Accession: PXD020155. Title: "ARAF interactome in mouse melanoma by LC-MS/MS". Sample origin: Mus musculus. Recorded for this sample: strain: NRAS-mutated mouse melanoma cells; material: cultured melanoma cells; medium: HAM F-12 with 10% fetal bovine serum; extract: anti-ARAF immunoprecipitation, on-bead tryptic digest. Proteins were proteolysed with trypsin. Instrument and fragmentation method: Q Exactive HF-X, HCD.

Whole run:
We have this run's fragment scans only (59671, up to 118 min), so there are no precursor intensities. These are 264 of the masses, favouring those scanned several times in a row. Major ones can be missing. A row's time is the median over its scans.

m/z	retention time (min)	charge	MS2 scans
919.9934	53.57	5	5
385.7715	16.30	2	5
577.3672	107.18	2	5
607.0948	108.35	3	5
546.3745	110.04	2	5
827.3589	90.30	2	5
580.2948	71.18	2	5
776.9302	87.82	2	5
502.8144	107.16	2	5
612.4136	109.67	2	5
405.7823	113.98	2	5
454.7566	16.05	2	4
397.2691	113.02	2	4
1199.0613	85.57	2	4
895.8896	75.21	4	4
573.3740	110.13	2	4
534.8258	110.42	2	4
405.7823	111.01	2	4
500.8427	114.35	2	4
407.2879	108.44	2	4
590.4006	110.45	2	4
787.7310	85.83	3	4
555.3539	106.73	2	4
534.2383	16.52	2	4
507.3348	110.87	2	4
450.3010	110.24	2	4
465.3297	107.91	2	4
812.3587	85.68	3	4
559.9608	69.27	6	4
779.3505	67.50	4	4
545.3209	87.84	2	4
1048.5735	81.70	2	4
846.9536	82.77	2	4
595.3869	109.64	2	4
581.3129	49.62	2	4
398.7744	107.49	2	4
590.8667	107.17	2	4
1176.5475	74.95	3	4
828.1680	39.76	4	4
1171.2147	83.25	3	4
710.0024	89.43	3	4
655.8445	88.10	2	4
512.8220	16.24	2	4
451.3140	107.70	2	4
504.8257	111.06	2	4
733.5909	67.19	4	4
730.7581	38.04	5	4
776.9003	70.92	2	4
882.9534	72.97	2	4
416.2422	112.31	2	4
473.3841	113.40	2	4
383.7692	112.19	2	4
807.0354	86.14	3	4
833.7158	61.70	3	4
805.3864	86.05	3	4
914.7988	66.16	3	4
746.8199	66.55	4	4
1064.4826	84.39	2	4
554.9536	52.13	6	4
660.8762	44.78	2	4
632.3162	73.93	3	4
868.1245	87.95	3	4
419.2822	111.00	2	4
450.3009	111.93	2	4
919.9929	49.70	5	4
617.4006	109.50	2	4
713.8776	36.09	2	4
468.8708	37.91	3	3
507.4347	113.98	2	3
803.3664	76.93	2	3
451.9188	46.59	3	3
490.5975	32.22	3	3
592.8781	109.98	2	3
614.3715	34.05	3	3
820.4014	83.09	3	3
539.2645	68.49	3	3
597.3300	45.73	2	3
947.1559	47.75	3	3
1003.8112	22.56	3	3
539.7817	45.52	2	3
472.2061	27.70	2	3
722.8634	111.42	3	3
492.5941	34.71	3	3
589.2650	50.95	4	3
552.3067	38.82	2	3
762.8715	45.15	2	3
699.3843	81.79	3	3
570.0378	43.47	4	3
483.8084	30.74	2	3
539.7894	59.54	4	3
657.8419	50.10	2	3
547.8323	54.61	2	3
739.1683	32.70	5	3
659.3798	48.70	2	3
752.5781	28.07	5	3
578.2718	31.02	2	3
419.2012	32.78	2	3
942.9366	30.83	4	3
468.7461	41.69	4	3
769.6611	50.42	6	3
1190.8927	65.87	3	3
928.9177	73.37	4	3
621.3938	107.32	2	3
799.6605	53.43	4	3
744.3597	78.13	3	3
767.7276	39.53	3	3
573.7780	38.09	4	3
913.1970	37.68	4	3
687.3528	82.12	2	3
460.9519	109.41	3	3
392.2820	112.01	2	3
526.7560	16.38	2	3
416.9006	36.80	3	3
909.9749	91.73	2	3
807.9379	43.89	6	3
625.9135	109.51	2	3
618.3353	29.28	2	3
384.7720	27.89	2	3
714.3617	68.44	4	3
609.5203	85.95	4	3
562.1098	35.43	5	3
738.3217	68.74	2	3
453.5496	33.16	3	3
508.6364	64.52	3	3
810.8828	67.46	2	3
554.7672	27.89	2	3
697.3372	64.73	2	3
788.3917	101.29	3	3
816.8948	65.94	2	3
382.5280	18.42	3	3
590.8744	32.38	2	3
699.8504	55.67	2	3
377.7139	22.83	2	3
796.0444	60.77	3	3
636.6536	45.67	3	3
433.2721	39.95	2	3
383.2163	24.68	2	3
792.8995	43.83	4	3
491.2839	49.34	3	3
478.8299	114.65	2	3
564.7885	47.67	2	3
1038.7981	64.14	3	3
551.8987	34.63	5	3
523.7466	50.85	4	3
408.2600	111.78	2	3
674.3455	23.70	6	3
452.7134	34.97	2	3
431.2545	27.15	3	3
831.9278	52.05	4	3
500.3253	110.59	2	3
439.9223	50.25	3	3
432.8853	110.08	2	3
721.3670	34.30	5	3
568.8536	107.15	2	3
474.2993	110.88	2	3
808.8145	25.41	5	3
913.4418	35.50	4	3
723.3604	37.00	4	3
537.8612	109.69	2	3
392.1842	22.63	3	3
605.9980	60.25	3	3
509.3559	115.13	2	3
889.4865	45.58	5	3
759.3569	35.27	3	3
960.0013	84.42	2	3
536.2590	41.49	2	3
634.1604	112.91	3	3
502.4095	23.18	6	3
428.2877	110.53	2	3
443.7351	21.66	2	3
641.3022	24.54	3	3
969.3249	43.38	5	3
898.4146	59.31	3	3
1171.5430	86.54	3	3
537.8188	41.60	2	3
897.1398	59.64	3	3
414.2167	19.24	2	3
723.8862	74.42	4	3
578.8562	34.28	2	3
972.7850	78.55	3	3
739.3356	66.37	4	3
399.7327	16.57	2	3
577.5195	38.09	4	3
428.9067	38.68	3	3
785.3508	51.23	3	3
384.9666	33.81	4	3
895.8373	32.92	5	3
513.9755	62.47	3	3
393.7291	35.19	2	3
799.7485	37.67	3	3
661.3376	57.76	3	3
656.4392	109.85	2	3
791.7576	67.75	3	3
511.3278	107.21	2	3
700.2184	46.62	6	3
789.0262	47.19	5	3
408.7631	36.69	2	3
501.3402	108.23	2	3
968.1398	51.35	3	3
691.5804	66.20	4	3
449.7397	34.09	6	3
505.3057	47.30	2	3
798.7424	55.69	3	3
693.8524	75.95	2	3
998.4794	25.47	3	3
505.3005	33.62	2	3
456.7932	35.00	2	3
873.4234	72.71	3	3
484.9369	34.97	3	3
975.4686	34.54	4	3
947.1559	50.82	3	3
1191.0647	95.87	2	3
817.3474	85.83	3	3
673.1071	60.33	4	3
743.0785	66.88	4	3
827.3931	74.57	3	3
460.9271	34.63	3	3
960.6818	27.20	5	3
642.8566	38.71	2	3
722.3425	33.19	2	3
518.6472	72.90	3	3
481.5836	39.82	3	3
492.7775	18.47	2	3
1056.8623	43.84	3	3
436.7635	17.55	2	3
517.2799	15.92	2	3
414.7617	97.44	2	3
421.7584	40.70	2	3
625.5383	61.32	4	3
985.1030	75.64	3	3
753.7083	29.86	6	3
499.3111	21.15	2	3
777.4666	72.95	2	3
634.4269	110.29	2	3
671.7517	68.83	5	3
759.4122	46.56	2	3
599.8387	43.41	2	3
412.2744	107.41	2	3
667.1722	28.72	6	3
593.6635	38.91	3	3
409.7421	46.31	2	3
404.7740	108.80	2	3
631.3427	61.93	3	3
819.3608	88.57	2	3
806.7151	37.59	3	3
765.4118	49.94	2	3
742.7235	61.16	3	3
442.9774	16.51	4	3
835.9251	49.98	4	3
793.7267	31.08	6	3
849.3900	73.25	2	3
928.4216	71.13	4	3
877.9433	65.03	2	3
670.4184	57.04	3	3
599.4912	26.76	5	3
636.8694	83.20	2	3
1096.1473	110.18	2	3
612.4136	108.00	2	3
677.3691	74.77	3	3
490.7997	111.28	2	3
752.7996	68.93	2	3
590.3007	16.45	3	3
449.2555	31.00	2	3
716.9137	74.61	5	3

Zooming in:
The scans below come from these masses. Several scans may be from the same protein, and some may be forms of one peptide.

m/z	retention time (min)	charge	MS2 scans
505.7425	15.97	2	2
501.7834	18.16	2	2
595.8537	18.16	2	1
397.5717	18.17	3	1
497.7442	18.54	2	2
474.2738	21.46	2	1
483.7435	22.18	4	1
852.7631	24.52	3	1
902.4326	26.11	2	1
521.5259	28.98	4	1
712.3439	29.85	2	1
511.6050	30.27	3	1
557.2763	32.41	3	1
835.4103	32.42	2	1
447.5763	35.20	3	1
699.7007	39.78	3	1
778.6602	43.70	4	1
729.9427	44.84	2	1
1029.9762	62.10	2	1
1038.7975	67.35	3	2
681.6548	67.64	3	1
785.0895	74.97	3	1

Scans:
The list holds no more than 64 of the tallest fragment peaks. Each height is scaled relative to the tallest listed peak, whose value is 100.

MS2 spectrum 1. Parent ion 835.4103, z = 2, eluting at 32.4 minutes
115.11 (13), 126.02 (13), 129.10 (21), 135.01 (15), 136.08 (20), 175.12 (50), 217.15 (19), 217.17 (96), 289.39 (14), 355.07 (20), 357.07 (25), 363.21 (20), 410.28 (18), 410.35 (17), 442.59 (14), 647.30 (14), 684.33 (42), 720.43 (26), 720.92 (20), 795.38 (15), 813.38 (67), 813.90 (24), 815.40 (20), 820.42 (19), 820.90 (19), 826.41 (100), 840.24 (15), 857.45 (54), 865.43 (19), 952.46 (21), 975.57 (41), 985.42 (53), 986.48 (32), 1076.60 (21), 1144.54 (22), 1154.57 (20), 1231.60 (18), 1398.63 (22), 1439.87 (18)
Interpreted peaks: y1 +R = 175.12; y6 = 684.33; y7 +E = 813.38; y9 +GD = 985.42; b9 = 857.45; b10 +E = 986.48; b12 +AS = 1144.54; b13 +S = 1231.60; p-H2O^2 = 826.41; imm Y = 136.08
Match: AALSSVRGDEASSYTR (90%)
From: Zinc finger CCCH domain-containing protein 11A (Zc3h11a, Q6NZF1)

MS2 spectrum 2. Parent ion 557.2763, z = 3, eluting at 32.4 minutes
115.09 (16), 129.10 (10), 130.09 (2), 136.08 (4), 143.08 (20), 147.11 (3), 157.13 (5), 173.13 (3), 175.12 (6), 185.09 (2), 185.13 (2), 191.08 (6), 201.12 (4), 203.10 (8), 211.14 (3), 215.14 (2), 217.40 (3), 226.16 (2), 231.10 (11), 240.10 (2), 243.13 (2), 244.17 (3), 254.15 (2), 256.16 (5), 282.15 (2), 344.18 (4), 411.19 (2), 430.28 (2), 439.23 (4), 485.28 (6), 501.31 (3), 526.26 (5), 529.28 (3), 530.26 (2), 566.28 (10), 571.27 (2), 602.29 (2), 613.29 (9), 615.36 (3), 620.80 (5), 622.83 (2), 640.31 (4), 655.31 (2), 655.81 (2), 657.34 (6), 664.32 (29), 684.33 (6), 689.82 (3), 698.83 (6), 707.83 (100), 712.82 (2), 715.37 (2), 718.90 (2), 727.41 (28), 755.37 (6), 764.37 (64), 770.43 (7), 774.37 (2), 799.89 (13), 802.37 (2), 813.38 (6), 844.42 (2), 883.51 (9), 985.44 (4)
Same neutral mass as scan 1, at another charge and at about the same time. Shared peaks include scan 1's y1, y6 and y7.
Interpreted peaks: y1 +R = 175.12; y3 +YT = 439.23; y4 +S = 526.26; y5 +S = 613.29; y6 +A = 684.33; y7 +E = 813.38; y10^2 +RGD = 571.27; y11^2 +V = 620.80; y12^2 +S = 664.32; y13^2 +S = 707.83; y14^2 +L = 764.37; y15^2 +A = 799.89; b2 +AA = 143.08; b3 +L = 256.16; y12-H2O^2 = 655.31; y13-H2O^2 = 698.83; y14-H2O^2 = 755.37; a2 = 115.09; internal-AL-CO = 157.13; internal-LS-CO = 173.13; internal-AL = 185.13; internal-LS = 201.12; imm Y = 136.08; y12-H2O^2 isotope = 655.81
Match: AALSSVRGDEASSYTR (99%)
From: Zinc finger CCCH domain-containing protein 11A (Zc3h11a, Q6NZF1)

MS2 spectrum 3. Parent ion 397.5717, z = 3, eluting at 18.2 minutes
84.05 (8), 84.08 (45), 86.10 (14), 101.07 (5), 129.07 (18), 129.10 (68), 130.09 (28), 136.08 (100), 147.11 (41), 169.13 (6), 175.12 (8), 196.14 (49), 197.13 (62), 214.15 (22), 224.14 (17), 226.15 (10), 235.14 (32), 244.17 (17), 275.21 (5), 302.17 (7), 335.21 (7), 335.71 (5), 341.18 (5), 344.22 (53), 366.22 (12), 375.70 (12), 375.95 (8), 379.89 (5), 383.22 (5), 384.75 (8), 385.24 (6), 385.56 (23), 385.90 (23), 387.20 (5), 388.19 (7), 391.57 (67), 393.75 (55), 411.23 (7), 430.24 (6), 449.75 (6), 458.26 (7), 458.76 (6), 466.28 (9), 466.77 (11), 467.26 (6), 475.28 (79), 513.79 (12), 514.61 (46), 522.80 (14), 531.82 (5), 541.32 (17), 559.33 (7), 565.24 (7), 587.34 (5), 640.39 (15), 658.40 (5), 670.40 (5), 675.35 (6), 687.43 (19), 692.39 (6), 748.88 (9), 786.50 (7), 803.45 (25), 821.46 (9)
Interpreted peaks: y1 +K = 147.11; y2 +K = 275.21; y6 = 687.43; y6^2 = 344.22; y7 +V = 786.50; y7^2 = 393.75; y8^2 +Y = 475.28; y9^2 +I = 531.82; b8^2 = 458.76; b9^2 +K = 522.80; y1-H2O = 129.10; y1-NH3 = 130.09; y6-NH3 = 670.40; y6-NH3^2 = 335.71; y7-NH3^2 = 385.24; y8-NH3^2 = 466.77; b2-H2O = 224.14; b3-H2O = 387.20; b3-NH3 = 388.19; b8-H2O^2 = 449.75; b9-H2O^2 = 513.79; a1 = 101.07; a2 = 214.15; p-H2O^3 = 391.57; imm Q-NH3 = 84.05; imm K-NH3 = 84.08; imm L/I = 86.10; imm Y = 136.08
Match: QIYVGRAQKK (99%)
From: Polyadenylate-binding protein 1 (Pabpc1, P29341)

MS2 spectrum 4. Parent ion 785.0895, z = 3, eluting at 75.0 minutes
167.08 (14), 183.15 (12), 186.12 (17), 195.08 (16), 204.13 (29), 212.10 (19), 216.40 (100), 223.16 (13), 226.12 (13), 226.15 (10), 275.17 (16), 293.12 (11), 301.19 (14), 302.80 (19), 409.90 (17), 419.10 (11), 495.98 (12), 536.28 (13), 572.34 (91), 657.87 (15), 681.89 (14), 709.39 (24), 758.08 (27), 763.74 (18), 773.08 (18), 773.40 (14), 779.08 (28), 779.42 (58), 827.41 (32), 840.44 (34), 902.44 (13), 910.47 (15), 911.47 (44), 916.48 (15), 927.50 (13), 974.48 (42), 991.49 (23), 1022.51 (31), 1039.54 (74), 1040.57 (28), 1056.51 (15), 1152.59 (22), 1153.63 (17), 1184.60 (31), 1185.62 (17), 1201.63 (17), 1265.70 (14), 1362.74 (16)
Interpreted peaks: y2 +GK = 204.13; y3 +A = 275.17; y6 +PSL = 572.34; y7 +H = 709.39; y8 +M = 840.44; y9 +A = 911.47; y10 +Q = 1039.54; y12 +LI = 1265.70; y13 +P = 1362.74; y13^2 = 681.89; b8 = 991.49; b10 +PL = 1201.63; b11^2 +I = 657.87; y2-H2O = 186.12; y10-NH3 = 1022.51; b2-CH4SO = 212.10; b7-NH3 = 827.41; b8-NH3 = 974.48; b9-NH3^2 = 536.28; b10-NH3 = 1184.60; p-H2O^3 = 779.08; p-NH3^3 = 779.42
Match: QM[+15.9949]LGERLFPLIQAMHPSLAGK (99%)
From: Polyadenylate-binding protein 1 (Pabpc1, P29341)

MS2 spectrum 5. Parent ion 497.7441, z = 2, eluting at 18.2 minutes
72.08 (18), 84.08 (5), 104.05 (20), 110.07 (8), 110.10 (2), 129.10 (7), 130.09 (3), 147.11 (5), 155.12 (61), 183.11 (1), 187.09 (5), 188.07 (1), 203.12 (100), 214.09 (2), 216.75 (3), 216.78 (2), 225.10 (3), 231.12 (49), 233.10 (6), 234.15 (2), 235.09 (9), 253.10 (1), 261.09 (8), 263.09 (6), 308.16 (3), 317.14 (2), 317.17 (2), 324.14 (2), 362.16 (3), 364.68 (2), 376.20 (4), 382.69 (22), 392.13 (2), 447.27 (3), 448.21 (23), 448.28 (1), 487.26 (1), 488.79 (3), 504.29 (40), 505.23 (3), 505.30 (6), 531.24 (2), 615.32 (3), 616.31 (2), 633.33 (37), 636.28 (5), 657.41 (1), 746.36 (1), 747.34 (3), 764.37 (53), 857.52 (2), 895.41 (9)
Interpreted peaks: y1 +K = 147.11; y2 +S = 234.15; y4 +GR = 447.27; y5 +G = 504.29; y6 +E = 633.33; y6^2 = 317.17; y7 +M = 764.37; y7^2 = 382.69; y8 +M = 895.41; y8^2 = 448.21; b2 +VM = 231.12; b3 +M = 362.16; y1-H2O = 129.10; y1-NH3 = 130.09; y5-NH3 = 487.26; y6-H2O = 615.32; y6-H2O^2 = 308.16; y7-H2O = 746.36; y7-NH3 = 747.34; a2 = 203.12; internal-ME-CO = 233.10; internal-MM-CO = 235.09; internal-ME = 261.09; internal-MM = 263.09; internal-MME = 392.13; imm V = 72.08; imm K-NH3 = 84.08; imm M = 104.05
Match: VMMEGGRSK (99%)
From: Polyadenylate-binding protein 1 (Pabpc1, P29341)

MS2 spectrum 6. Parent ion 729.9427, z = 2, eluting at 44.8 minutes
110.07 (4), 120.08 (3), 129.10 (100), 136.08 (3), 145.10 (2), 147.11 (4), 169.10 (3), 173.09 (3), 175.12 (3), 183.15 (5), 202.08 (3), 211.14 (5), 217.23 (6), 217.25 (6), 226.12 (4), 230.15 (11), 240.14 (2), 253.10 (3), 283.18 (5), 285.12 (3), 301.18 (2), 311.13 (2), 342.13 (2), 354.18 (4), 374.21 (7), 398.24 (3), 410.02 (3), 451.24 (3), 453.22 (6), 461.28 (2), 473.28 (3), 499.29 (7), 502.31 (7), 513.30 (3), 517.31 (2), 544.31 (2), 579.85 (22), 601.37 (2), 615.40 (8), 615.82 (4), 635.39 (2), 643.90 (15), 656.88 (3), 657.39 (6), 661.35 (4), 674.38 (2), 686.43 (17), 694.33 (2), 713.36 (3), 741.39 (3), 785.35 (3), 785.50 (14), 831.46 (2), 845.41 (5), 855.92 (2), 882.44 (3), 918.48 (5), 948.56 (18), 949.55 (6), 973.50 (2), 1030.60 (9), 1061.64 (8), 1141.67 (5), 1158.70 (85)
Interpreted peaks: y1 +K = 147.11; y4 +AQR = 502.31; y5 +L = 615.40; y6 +A = 686.43; y7 +V = 785.50; y8 +Y = 948.56; y9 +L = 1061.64; y10 +P = 1158.70; y10^2 = 579.85; y11^2 +K = 643.90; b2 +AT = 173.09; b3 +K = 301.18; b4 +P = 398.24; b6 +LY = 674.38; y1-H2O = 129.10; y10-NH3 = 1141.67; y11-NH3^2 = 635.39; b3-H2O = 283.18; a2 = 145.10; internal-PL-CO = 183.15; internal-PL = 211.14; internal-TK = 230.15; internal-PLY = 374.21; internal-PLYV = 473.28; internal-PLYVA = 544.31; imm Y = 136.08
Match: ATKPLYVALAQRK (99%)
From: Polyadenylate-binding protein 1 (Pabpc1, P29341)

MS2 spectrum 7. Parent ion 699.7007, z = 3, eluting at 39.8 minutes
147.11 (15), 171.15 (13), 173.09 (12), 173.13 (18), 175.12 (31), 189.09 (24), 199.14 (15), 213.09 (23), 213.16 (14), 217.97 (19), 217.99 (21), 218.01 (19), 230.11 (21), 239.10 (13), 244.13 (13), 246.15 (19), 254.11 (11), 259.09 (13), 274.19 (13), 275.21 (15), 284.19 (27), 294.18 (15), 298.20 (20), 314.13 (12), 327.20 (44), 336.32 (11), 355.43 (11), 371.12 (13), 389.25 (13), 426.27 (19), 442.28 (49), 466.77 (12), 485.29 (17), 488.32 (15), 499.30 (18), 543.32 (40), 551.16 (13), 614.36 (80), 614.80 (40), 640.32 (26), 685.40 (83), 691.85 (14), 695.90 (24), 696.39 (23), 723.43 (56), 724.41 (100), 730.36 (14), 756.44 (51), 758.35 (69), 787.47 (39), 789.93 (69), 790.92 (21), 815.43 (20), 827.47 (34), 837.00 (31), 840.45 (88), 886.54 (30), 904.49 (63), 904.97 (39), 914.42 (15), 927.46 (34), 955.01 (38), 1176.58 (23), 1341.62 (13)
Interpreted peaks: y1 +R = 175.12; y2 +V = 274.19; y4 +PA = 442.28; y5 +T = 543.32; y6 +A = 614.36; y7 +A = 685.40; y8 +A = 756.44; y9 +A = 827.47; y11^2 +AA = 485.29; y15^2 = 695.90; y16^2 +G = 724.41; y17^2 +M = 789.93; y18^2 +T = 840.45; y19^2 +Q = 904.49; y20^2 +T = 955.01; b2 +TS = 189.09; internal-TQ = 230.11; internal-AAT = 244.13
Match: TSTQTMGPRPAAAAAAATPAVR (99%)
From: Polyadenylate-binding protein 1 (Pabpc1, P29341)

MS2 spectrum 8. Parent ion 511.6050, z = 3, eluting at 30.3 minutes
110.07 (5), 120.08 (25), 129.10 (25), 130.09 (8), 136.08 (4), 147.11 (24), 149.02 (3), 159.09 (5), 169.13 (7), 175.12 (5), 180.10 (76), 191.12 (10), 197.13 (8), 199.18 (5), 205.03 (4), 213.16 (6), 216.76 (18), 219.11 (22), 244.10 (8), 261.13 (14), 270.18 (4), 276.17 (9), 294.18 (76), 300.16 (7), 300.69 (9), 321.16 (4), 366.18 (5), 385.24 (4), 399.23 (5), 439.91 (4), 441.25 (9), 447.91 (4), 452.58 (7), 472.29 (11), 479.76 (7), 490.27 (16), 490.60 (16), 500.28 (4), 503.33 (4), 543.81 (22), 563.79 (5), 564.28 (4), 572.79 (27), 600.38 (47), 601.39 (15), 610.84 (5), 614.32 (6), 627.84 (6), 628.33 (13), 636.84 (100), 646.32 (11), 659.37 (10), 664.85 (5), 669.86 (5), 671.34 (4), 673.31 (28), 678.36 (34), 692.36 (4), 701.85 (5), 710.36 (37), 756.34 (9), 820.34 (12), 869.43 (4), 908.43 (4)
Interpreted peaks: y1 +K = 147.11; y4 +SLR = 503.33; y5 +P = 600.38; y5^2 = 300.69; y8^2 +QRD = 500.28; y9^2 +S = 543.81; y10^2 +W = 636.84; y11^2 +M[+15.9949] = 710.36; b2 +IM[+15.9949] = 261.13; y1-H2O = 129.10; y1-NH3 = 130.09; y10-H2O^2 = 627.84; y10-NH3^2 = 628.33; y11-CH4SO^2 = 678.36; y11-NH3^2 = 701.85; b2-CH4SO = 197.13; b7-CH4SO = 869.43; p-CH4SO^3 = 490.27; imm W = 159.09; p-CH4SO^3 isotope = 490.60
Match: IM[+15.9949]WSQRDPSLRK (99%)
From: Polyadenylate-binding protein 1 (Pabpc1, P29341)

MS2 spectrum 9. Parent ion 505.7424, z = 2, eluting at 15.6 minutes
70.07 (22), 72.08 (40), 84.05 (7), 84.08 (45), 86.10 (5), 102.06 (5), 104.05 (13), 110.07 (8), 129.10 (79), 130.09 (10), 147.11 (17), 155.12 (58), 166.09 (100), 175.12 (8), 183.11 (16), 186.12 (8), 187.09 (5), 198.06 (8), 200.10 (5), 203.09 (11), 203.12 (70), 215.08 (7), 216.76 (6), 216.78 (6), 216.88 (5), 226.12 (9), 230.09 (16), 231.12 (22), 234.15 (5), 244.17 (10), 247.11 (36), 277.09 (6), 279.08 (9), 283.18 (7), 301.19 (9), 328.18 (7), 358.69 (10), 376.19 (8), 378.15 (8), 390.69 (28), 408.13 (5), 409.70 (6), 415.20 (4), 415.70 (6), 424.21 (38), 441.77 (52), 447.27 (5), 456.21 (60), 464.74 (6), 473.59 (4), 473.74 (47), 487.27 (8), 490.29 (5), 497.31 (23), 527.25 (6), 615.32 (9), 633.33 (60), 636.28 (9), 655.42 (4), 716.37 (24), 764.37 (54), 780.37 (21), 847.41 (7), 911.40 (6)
Compared with scan 5, this peptide measures about 16.00 Da heavier. Shared peaks include scan 5's b2, y1, y2, y4 and y6. Shifted by that mass, divided by the ion's charge: that scan's b3 to 378.15, y7 to 780.37, y7^2 to 390.69, y8^2 to 456.21.
Interpreted peaks: y1 +K = 147.11; y2 +S = 234.15; y4 +GR = 447.27; y6 +EG = 633.33; y7 +M[+15.9949] = 780.37; y7^2 = 390.69; y8^2 +M = 456.21; b2 +VM = 231.12; b3 +M[+15.9949] = 378.15; y1-H2O = 129.10; y1-NH3 = 130.09; y6-H2O = 615.32; y7-CH4SO = 716.37; y7-CH4SO^2 = 358.69; y8-CH4SO = 847.41; y8-CH4SO^2 = 424.21; a2 = 203.12; p-CH4SO^2 = 473.74; internal-MM[+15.9949]E = 408.13; imm V = 72.08; imm E-H2O = 84.05; imm K-NH3 = 84.08; imm E = 102.06; imm M = 104.05
Match: VMM[+15.9949]EGGRSK (70%); or VM[+15.9949]MEGGRSK (25%)
Same sequence; the site is what is uncertain.
From: Polyadenylate-binding protein 1 (Pabpc1, P29341)

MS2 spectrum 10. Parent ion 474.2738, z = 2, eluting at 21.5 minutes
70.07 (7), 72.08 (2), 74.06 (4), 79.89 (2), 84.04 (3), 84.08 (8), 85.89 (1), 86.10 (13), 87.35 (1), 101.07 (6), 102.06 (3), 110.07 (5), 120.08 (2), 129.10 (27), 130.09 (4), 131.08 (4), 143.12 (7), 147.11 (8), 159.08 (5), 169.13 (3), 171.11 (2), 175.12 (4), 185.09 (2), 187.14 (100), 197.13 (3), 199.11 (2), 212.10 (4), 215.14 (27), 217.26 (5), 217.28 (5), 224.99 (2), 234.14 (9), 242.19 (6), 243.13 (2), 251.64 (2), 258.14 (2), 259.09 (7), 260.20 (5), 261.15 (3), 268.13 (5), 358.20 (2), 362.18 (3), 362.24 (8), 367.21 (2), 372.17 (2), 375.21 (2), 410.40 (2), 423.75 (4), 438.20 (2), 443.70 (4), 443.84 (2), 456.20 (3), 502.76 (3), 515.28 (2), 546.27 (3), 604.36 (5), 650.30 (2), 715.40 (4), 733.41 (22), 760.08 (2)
Interpreted peaks: y1 +K = 147.11; y2 +S = 234.14; y3 +K = 362.24; y5 +EI = 604.36; y6 +E = 733.41; y6^2 = 367.21; y7^2 +L = 423.75; b2 +TL = 215.14; y1-H2O = 129.10; y1-NH3 = 130.09; y6-H2O = 715.40; y6-H2O^2 = 358.20; b2-H2O = 197.13; a1 = 74.06; a2 = 187.14; internal-IK = 242.19; internal-LE = 243.13; internal-EE = 259.09; internal-LEE = 372.17; imm E-H2O = 84.04; imm K-NH3 = 84.08; imm L/I = 86.10; imm E = 102.06
Match: TLEEIKSK (99%)
From: Zinc finger CCCH domain-containing protein 11A (Zc3h11a, Q6NZF1)

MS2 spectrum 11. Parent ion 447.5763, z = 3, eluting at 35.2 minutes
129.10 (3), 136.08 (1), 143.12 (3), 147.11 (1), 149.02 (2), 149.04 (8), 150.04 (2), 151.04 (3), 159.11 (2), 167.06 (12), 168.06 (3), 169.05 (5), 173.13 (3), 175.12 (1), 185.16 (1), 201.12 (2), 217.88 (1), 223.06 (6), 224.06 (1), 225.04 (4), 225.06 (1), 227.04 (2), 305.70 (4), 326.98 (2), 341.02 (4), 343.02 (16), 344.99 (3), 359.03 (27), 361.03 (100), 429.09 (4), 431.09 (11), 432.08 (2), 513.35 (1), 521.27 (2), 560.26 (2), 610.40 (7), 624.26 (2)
Interpreted peaks: y1 +R = 175.12; y4 +PLK = 513.35; y5 +P = 610.40; y5^2 = 305.70; y10^2 = 521.27; b2 +LS = 201.12; a2 = 173.13
Match: LSVGGDSDPPLKR (90%)
From: Zinc finger CCCH domain-containing protein 11A (Zc3h11a, Q6NZF1)

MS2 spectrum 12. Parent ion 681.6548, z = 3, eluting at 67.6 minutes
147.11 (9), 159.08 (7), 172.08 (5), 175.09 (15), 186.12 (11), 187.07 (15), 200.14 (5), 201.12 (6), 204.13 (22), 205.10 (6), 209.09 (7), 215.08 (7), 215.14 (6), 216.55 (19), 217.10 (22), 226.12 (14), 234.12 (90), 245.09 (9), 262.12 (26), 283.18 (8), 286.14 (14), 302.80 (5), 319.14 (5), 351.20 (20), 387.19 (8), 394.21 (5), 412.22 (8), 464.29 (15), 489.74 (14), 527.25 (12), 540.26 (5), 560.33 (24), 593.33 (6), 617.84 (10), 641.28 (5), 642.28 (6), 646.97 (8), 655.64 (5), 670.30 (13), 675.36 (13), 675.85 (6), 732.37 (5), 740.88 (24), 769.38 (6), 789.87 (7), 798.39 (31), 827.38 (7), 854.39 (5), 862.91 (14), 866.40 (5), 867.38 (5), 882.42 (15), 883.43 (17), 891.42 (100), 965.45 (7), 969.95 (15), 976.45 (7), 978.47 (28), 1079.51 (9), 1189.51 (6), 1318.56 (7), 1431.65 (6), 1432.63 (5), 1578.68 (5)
Interpreted peaks: y1 +K = 147.11; y2 +G = 204.13; y3 +F = 351.20; y4 +L = 464.29; y5 +E = 593.33; y9^2 = 560.33; y10^2 +D = 617.84; y11^2 +D = 675.36; y12^2 +M = 740.88; y13^2 +D = 798.39; y14^2 +E = 862.91; y15^2 +G = 891.42; b2 +NF = 262.12; b3 +G = 319.14; y2-H2O = 186.12; y12-NH3^2 = 732.37; y14-NH3^2 = 854.39; y15-H2O^2 = 882.42; b2-NH3 = 245.09; a2 = 234.12; internal-GE-CO = 159.08; internal-GE = 187.07; internal-FG = 205.10
Match: NFGEDMDDERLKELFGK (99%)
From: Polyadenylate-binding protein 1 (Pabpc1, P29341)

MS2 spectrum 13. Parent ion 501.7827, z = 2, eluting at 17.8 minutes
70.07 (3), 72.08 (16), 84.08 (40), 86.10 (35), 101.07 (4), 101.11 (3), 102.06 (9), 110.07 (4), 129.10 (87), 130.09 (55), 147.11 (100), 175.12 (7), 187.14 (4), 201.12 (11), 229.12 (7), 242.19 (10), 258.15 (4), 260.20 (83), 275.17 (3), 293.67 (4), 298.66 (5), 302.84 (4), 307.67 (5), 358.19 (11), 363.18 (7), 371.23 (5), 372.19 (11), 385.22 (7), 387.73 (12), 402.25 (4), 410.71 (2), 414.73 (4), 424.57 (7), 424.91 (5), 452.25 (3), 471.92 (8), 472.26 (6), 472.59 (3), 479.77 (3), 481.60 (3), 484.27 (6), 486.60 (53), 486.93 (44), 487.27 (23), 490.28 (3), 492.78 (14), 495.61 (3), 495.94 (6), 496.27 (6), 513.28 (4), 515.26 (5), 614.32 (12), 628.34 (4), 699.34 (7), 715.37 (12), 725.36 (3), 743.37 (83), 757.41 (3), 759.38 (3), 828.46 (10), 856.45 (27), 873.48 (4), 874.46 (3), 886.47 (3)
Interpreted peaks: y1 +K = 147.11; y2 +L = 260.20; y4 +TE = 490.28; y6^2 +RQ = 387.73; y7^2 +E = 452.25; b2 +VE = 229.12; b3 +R = 385.22; b4 +Q = 513.28; b5 +T = 614.32; b5^2 = 307.67; b6 +E = 743.37; b6^2 = 372.19; b7 +L = 856.45; y1-H2O = 129.10; y1-NH3 = 130.09; y2-H2O = 242.19; y3-H2O = 371.23; y6-NH3 = 757.41; y7-NH3 = 886.47; b5-H2O^2 = 298.66; b6-H2O = 725.36; b6-H2O^2 = 363.18; a2 = 201.12; a6 = 715.37; a7 = 828.46; p-H2O^2 = 492.78; internal-ERQT = 515.26; imm V = 72.08; imm K-NH3 = 84.08; imm L/I = 86.10; imm Q = 101.07; imm K = 101.11; imm E = 102.06
Match: VERQTELK (99%)
From: Polyadenylate-binding protein 1 (Pabpc1, P29341)

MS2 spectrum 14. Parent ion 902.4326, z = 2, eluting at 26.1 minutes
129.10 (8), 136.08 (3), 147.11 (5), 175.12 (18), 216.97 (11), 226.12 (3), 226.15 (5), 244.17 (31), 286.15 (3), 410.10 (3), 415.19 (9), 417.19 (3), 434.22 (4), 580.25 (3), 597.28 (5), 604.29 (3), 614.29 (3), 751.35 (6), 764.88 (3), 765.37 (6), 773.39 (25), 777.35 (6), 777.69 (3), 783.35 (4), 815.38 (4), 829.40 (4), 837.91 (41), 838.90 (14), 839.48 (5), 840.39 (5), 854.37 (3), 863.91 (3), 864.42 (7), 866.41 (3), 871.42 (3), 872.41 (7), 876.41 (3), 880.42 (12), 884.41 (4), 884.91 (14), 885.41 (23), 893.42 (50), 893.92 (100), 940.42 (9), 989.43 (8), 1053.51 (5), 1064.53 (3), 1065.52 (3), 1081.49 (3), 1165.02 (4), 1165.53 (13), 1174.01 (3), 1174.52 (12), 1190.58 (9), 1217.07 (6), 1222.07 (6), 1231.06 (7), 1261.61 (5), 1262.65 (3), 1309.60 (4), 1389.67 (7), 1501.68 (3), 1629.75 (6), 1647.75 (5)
Interpreted peaks: y1 +R = 175.12; y3 +MQ = 434.22; y4 +Y = 597.28; y7 +TNQ = 940.42; y8 +L = 1053.51; y9 +H = 1190.58; y10 +A = 1261.61; y11 +Q = 1389.67; y12^2 +R = 773.39; y13^2 +E = 837.91; b3 +EER = 415.19; b5 +QA = 614.29; b6 +H = 751.35; b7 +L = 864.42; b10^2 +TNQ = 604.29; b12 +YM = 1501.68; b13 +Q = 1629.75; b13^2 = 815.38; y2-NH3 = 286.15; y3-NH3 = 417.19; y4-NH3 = 580.25; y12-NH3^2 = 764.88; y13-NH3^2 = 829.40; p-H2O^2 = 893.42; p-NH3^2 = 893.92; imm Y = 136.08
Match: EERQAHLTNQYMQR (99%)
From: Polyadenylate-binding protein 1 (Pabpc1, P29341)

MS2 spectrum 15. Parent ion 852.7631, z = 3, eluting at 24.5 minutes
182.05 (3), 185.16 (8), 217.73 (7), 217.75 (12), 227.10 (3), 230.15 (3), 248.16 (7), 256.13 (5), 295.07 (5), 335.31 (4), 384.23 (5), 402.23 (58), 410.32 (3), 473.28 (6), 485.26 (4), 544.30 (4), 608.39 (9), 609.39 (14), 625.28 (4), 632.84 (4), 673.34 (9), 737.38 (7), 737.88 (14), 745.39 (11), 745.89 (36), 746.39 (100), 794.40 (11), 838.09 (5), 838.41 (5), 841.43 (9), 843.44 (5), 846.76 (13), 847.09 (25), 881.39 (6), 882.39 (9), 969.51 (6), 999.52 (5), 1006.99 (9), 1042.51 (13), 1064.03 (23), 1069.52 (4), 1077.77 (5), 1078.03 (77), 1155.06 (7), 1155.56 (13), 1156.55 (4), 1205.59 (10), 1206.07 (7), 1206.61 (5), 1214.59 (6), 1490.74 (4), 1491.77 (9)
Interpreted peaks: y2 +TK = 248.16; y4 +PG = 402.23; y5 +A = 473.28; y6 +A = 544.30; y10 = 969.51; y10^2 = 485.26; b9 = 999.52; b15^2 = 794.40; b19^2 = 1006.99; b20^2 +A = 1042.51; b21^2 +A = 1078.03; b23^2 +PG = 1155.06; b24^2 +T = 1205.59; y2-H2O = 230.15; y4-H2O = 384.23; b10-NH3 = 1069.52; b11-H2O = 1155.56; b11-NH3 = 1156.55; p-H2O^3 = 846.76; p-NH3^3 = 847.09; internal-PGT = 256.13
Match: ALRVQQSSESSGNSRPQAEAAPGTK (90%)
From: Zinc finger CCCH domain-containing protein 11A (Zc3h11a, Q6NZF1)

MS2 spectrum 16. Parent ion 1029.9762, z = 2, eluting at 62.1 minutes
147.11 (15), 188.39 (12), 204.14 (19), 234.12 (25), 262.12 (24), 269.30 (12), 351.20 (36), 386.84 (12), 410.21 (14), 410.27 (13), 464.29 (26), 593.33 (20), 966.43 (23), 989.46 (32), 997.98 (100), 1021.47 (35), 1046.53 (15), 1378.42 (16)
Relative to scan 12, this peptide measures about 16.00 Da heavier. Recurring here: that scan's b2, y1, y2, y3, y4 and y5.
Interpreted peaks: y1 +K = 147.11; y2 +G = 204.14; y3 +F = 351.20; y4 +L = 464.29; y5 +E = 593.33; b2 +NF = 262.12; a2 = 234.12; p-CH4SO^2 = 997.98; p-NH3^2 = 1021.47
Match: NFGEDM[+15.9949]DDERLKELFGK (90%)
From: Polyadenylate-binding protein 1 (Pabpc1, P29341)

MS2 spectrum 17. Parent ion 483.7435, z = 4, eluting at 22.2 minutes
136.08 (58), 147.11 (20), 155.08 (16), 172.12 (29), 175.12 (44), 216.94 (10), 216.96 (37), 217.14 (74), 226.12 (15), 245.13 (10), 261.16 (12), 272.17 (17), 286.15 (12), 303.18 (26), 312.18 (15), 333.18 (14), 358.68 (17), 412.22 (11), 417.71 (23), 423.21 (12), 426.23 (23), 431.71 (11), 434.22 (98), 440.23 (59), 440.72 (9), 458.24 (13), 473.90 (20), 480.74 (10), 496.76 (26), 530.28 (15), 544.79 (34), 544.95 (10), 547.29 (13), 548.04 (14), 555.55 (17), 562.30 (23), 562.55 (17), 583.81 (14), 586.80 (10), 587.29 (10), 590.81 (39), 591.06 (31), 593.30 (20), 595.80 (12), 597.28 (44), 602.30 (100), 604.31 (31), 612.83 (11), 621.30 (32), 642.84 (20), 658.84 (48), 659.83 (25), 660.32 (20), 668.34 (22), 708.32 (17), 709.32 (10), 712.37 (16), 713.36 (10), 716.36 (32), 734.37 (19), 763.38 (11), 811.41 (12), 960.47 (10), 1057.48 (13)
Compared with scan 14, this peptide measures about 128.09 Da heavier. Shared peaks include scan 14's y1, y3 and y4. Shifted by that mass, divided by the ion's charge: that scan's b10^2 to 668.34 (b11^2 here).
Interpreted peaks: y1 +R = 175.12; y2 +Q = 303.18; y3 +M = 434.22; y4 +Y = 597.28; b7^2 = 440.23; b8^2 +L = 496.76; b9^2 +T = 547.29; b10^2 +N = 604.31; b11^2 +Q = 668.34; y2-NH3 = 286.15; y5-NH3 = 708.32; b7-NH3^2 = 431.71; b10-NH3^2 = 595.80; b11-NH3^2 = 659.83; imm Y = 136.08
Match: KEERQAHLTNQYMQR (99%)
From: Polyadenylate-binding protein 1 (Pabpc1, P29341)

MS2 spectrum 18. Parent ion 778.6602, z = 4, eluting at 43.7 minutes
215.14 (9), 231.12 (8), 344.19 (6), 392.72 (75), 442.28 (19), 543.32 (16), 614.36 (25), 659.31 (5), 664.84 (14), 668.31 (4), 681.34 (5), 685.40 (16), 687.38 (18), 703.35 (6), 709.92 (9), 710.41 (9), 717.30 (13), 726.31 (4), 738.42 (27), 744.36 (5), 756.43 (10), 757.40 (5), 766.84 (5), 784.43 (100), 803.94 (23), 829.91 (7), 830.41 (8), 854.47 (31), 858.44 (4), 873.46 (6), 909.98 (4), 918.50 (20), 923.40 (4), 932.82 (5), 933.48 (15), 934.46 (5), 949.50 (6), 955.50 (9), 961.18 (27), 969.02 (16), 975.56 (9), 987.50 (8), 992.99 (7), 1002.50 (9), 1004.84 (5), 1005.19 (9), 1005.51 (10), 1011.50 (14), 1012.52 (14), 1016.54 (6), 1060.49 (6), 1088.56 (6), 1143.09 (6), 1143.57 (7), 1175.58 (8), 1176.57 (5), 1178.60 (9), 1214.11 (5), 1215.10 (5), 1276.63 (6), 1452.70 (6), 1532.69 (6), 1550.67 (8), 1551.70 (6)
Against scan 7, the neutral mass is about 1014.53 Da heavier. The peaks in common include scan 7's y4, y5, y6, y7 and y8.
Interpreted peaks: y4 = 442.28; y5 +T = 543.32; y6 +A = 614.36; y7 +A = 685.40; y8 +A = 756.43; y15^2 = 709.92; y16^2 +G = 738.42; y17^2 +M = 803.94; y18^2 +T = 854.47; y19^2 +Q = 918.50; y20^2 +T = 969.02; y29^3 = 961.18; b2 +VM = 231.12; b6 = 703.35; b8 +VA = 873.46; b9 +N = 987.50; b10 +T = 1088.56; b11 +S = 1175.58; b12 +T = 1276.63; b22^2 = 1143.09; b23^2 +A = 1178.60; b24^2 +A = 1214.11; y19-NH3^2 = 909.98; b14-H2O^2 = 744.36
Match: VMSTQRVANTSTQTMGPR[+28.0313]PAAAAAAATPAVR (80%)
From: Polyadenylate-binding protein 1 (Pabpc1, P29341), if the peptide is right

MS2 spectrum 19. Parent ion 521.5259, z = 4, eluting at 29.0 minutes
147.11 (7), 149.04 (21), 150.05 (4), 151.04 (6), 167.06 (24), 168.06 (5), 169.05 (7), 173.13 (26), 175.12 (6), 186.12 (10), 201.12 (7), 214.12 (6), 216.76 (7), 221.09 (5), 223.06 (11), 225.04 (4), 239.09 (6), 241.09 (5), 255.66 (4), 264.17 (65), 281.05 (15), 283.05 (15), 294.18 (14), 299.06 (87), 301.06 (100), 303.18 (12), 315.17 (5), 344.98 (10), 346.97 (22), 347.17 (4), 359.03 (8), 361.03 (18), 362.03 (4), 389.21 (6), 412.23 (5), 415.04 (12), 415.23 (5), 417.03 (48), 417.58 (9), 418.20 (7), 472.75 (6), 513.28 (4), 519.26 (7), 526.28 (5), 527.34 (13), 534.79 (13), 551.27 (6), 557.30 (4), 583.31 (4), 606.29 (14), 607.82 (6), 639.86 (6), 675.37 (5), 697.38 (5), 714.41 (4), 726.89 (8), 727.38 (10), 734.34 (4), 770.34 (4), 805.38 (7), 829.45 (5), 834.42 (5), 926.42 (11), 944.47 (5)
Interpreted peaks: y1 +R = 175.12; y3 +GA = 303.18; y4 +D = 418.20; y5 +T = 519.26; y6 +S = 606.29; y7 +Q = 734.34; y8 +A = 805.38; b9^2 = 534.79; b10^2 +P = 583.31; b10^3 = 389.21; b11^2 +I = 639.86; b12^2 +A = 675.37; b9-NH3^2 = 526.28
Match: KNGFTLHRNPIAQSTDGAR (90%)
From: F-box/SPRY domain-containing protein 1 (Fbxo45, Q8K3B1)

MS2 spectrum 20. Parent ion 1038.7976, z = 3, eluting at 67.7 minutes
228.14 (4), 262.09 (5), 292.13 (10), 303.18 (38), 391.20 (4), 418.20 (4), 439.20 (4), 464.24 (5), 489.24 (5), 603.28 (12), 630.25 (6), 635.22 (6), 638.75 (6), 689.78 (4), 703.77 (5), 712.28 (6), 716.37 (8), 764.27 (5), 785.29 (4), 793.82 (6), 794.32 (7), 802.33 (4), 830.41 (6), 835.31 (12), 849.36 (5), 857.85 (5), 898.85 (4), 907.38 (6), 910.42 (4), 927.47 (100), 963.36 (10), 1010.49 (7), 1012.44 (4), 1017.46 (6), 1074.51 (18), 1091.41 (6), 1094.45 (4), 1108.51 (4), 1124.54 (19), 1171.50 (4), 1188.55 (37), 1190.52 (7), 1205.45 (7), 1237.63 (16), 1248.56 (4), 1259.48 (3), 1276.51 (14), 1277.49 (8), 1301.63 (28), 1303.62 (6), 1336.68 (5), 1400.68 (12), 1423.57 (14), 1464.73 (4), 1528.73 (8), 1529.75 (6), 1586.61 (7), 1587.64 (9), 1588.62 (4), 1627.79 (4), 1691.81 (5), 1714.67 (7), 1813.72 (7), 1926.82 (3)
Interpreted peaks: no ion series assigned
Match: no reliable match

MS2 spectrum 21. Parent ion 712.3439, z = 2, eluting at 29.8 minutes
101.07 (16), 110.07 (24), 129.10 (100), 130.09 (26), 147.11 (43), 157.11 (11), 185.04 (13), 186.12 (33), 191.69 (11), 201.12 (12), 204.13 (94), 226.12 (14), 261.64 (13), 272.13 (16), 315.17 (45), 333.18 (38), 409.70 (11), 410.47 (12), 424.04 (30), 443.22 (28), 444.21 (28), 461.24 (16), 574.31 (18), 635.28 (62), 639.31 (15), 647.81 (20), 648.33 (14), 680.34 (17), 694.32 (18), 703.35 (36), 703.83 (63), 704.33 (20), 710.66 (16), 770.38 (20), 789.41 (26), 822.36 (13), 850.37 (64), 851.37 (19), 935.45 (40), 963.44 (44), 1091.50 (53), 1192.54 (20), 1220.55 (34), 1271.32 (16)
Interpreted peaks: y1 +K = 147.11; y2 +G = 204.13; y3 +E = 333.18; y4 +Q = 461.24; y5 +L = 574.31; y7 +SQ = 789.41; b2 +RD = 272.13; b5 +FTD = 635.28; b7 +SQ = 850.37; b8 +L = 963.44; b9 +Q = 1091.50; b10 +E = 1220.55; y1-H2O = 129.10; y1-NH3 = 130.09; y2-H2O = 186.12; y3-H2O = 315.17; y4-H2O = 443.22; y4-NH3 = 444.21; a8 = 935.45; p-H2O^2 = 703.35; p-NH3^2 = 703.83; imm Q = 101.07
Match: RDFTDSQLQEGK (99%)
From: Transgelin (Tagln, P37804)

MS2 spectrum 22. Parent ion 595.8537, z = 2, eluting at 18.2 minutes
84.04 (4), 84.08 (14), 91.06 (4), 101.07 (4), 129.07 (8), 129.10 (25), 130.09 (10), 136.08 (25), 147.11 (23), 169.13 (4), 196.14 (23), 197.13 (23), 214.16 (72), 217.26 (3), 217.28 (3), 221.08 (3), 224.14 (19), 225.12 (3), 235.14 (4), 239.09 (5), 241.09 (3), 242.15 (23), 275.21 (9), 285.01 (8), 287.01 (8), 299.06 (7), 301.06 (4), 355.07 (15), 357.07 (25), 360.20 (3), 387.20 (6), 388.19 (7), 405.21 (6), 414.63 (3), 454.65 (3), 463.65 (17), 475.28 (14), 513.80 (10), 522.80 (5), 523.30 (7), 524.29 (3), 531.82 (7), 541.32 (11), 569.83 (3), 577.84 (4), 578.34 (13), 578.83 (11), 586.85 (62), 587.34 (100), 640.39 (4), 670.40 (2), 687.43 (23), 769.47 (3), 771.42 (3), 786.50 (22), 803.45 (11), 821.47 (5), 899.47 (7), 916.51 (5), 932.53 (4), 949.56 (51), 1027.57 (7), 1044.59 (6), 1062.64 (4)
Same neutral mass as scan 3, at another charge and at about the same time. Shared peaks include that scan's b9^2, y1, y2, y6, y7, y8^2 and y9^2.
Interpreted peaks: y1 +K = 147.11; y2 +K = 275.21; y6 = 687.43; y7 +V = 786.50; y8 +Y = 949.56; y8^2 = 475.28; y9 +I = 1062.64; y9^2 = 531.82; b2 +QI = 242.15; b3 +Y = 405.21; b9 = 1044.59; b9^2 = 522.80; y1-H2O = 129.10; y1-NH3 = 130.09; y6-NH3 = 670.40; y7-NH3 = 769.47; y8-NH3 = 932.53; b2-H2O = 224.14; b2-NH3 = 225.12; b3-H2O = 387.20; b3-NH3 = 388.19; b7-NH3 = 771.42; b8-NH3 = 899.47; b9-NH3 = 1027.57; b9-H2O^2 = 513.80; a1 = 101.07; a2 = 214.16; p-H2O^2 = 586.85; p-NH3^2 = 587.34; imm Q-NH3 = 84.04; imm K-NH3 = 84.08; imm Y = 136.08
Match: QIYVGRAQKK (99%)
From: Polyadenylate-binding protein 1 (Pabpc1, P29341)

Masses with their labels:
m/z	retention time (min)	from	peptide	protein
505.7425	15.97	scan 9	VMM[+15.9949]EGGRSK (site uncertain)	Pabpc1
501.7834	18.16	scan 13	VERQTELK	Pabpc1
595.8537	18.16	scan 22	QIYVGRAQKK	Pabpc1
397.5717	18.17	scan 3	QIYVGRAQKK	Pabpc1
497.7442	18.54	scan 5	VMMEGGRSK	Pabpc1
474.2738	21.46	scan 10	TLEEIKSK	Zc3h11a
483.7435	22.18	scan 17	KEERQAHLTNQYMQR	Pabpc1
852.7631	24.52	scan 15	ALRVQQSSESSGNSRPQAEAAPGTK	Zc3h11a
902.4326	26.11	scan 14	EERQAHLTNQYMQR	Pabpc1
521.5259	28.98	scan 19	KNGFTLHRNPIAQSTDGAR	Fbxo45
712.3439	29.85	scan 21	RDFTDSQLQEGK	Tagln
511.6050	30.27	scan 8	IM[+15.9949]WSQRDPSLRK	Pabpc1
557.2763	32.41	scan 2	AALSSVRGDEASSYTR	Zc3h11a
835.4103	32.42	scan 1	AALSSVRGDEASSYTR	Zc3h11a
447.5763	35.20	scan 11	LSVGGDSDPPLKR	Zc3h11a
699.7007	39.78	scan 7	TSTQTMGPRPAAAAAAATPAVR	Pabpc1
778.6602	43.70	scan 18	VMSTQRVANTSTQTMGPR[+28.0313]PAAAAAAATPAVR (uncertain)	Pabpc1, if the peptide is right
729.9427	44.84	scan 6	ATKPLYVALAQRK	Pabpc1
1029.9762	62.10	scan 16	NFGEDM[+15.9949]DDERLKELFGK	Pabpc1
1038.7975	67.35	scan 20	unknown	-
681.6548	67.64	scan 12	NFGEDMDDERLKELFGK	Pabpc1
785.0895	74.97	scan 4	QM[+15.9949]LGERLFPLIQAMHPSLAGK	Pabpc1

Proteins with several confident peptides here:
- Scans 1, 2, 10, 11 and 15: 4 peptides of Zinc finger CCCH domain-containing protein 11A (Zc3h11a, Q6NZF1). These scans cover residues 216-223, 288-300, 458-482 and 558-573 of its 792 residues.
- Scans 3, 4, 5, 6, 7, 8, 9, 12, 13, 14, 16, 17 and 22: 10 peptides of Polyadenylate-binding protein 1 (Pabpc1, P29341). These scans cover residues 84-95, 197-213, 260-277, 325-333, 359-385, 485-506 and 560-580 of its 636 residues. Scan 18 may belong here too.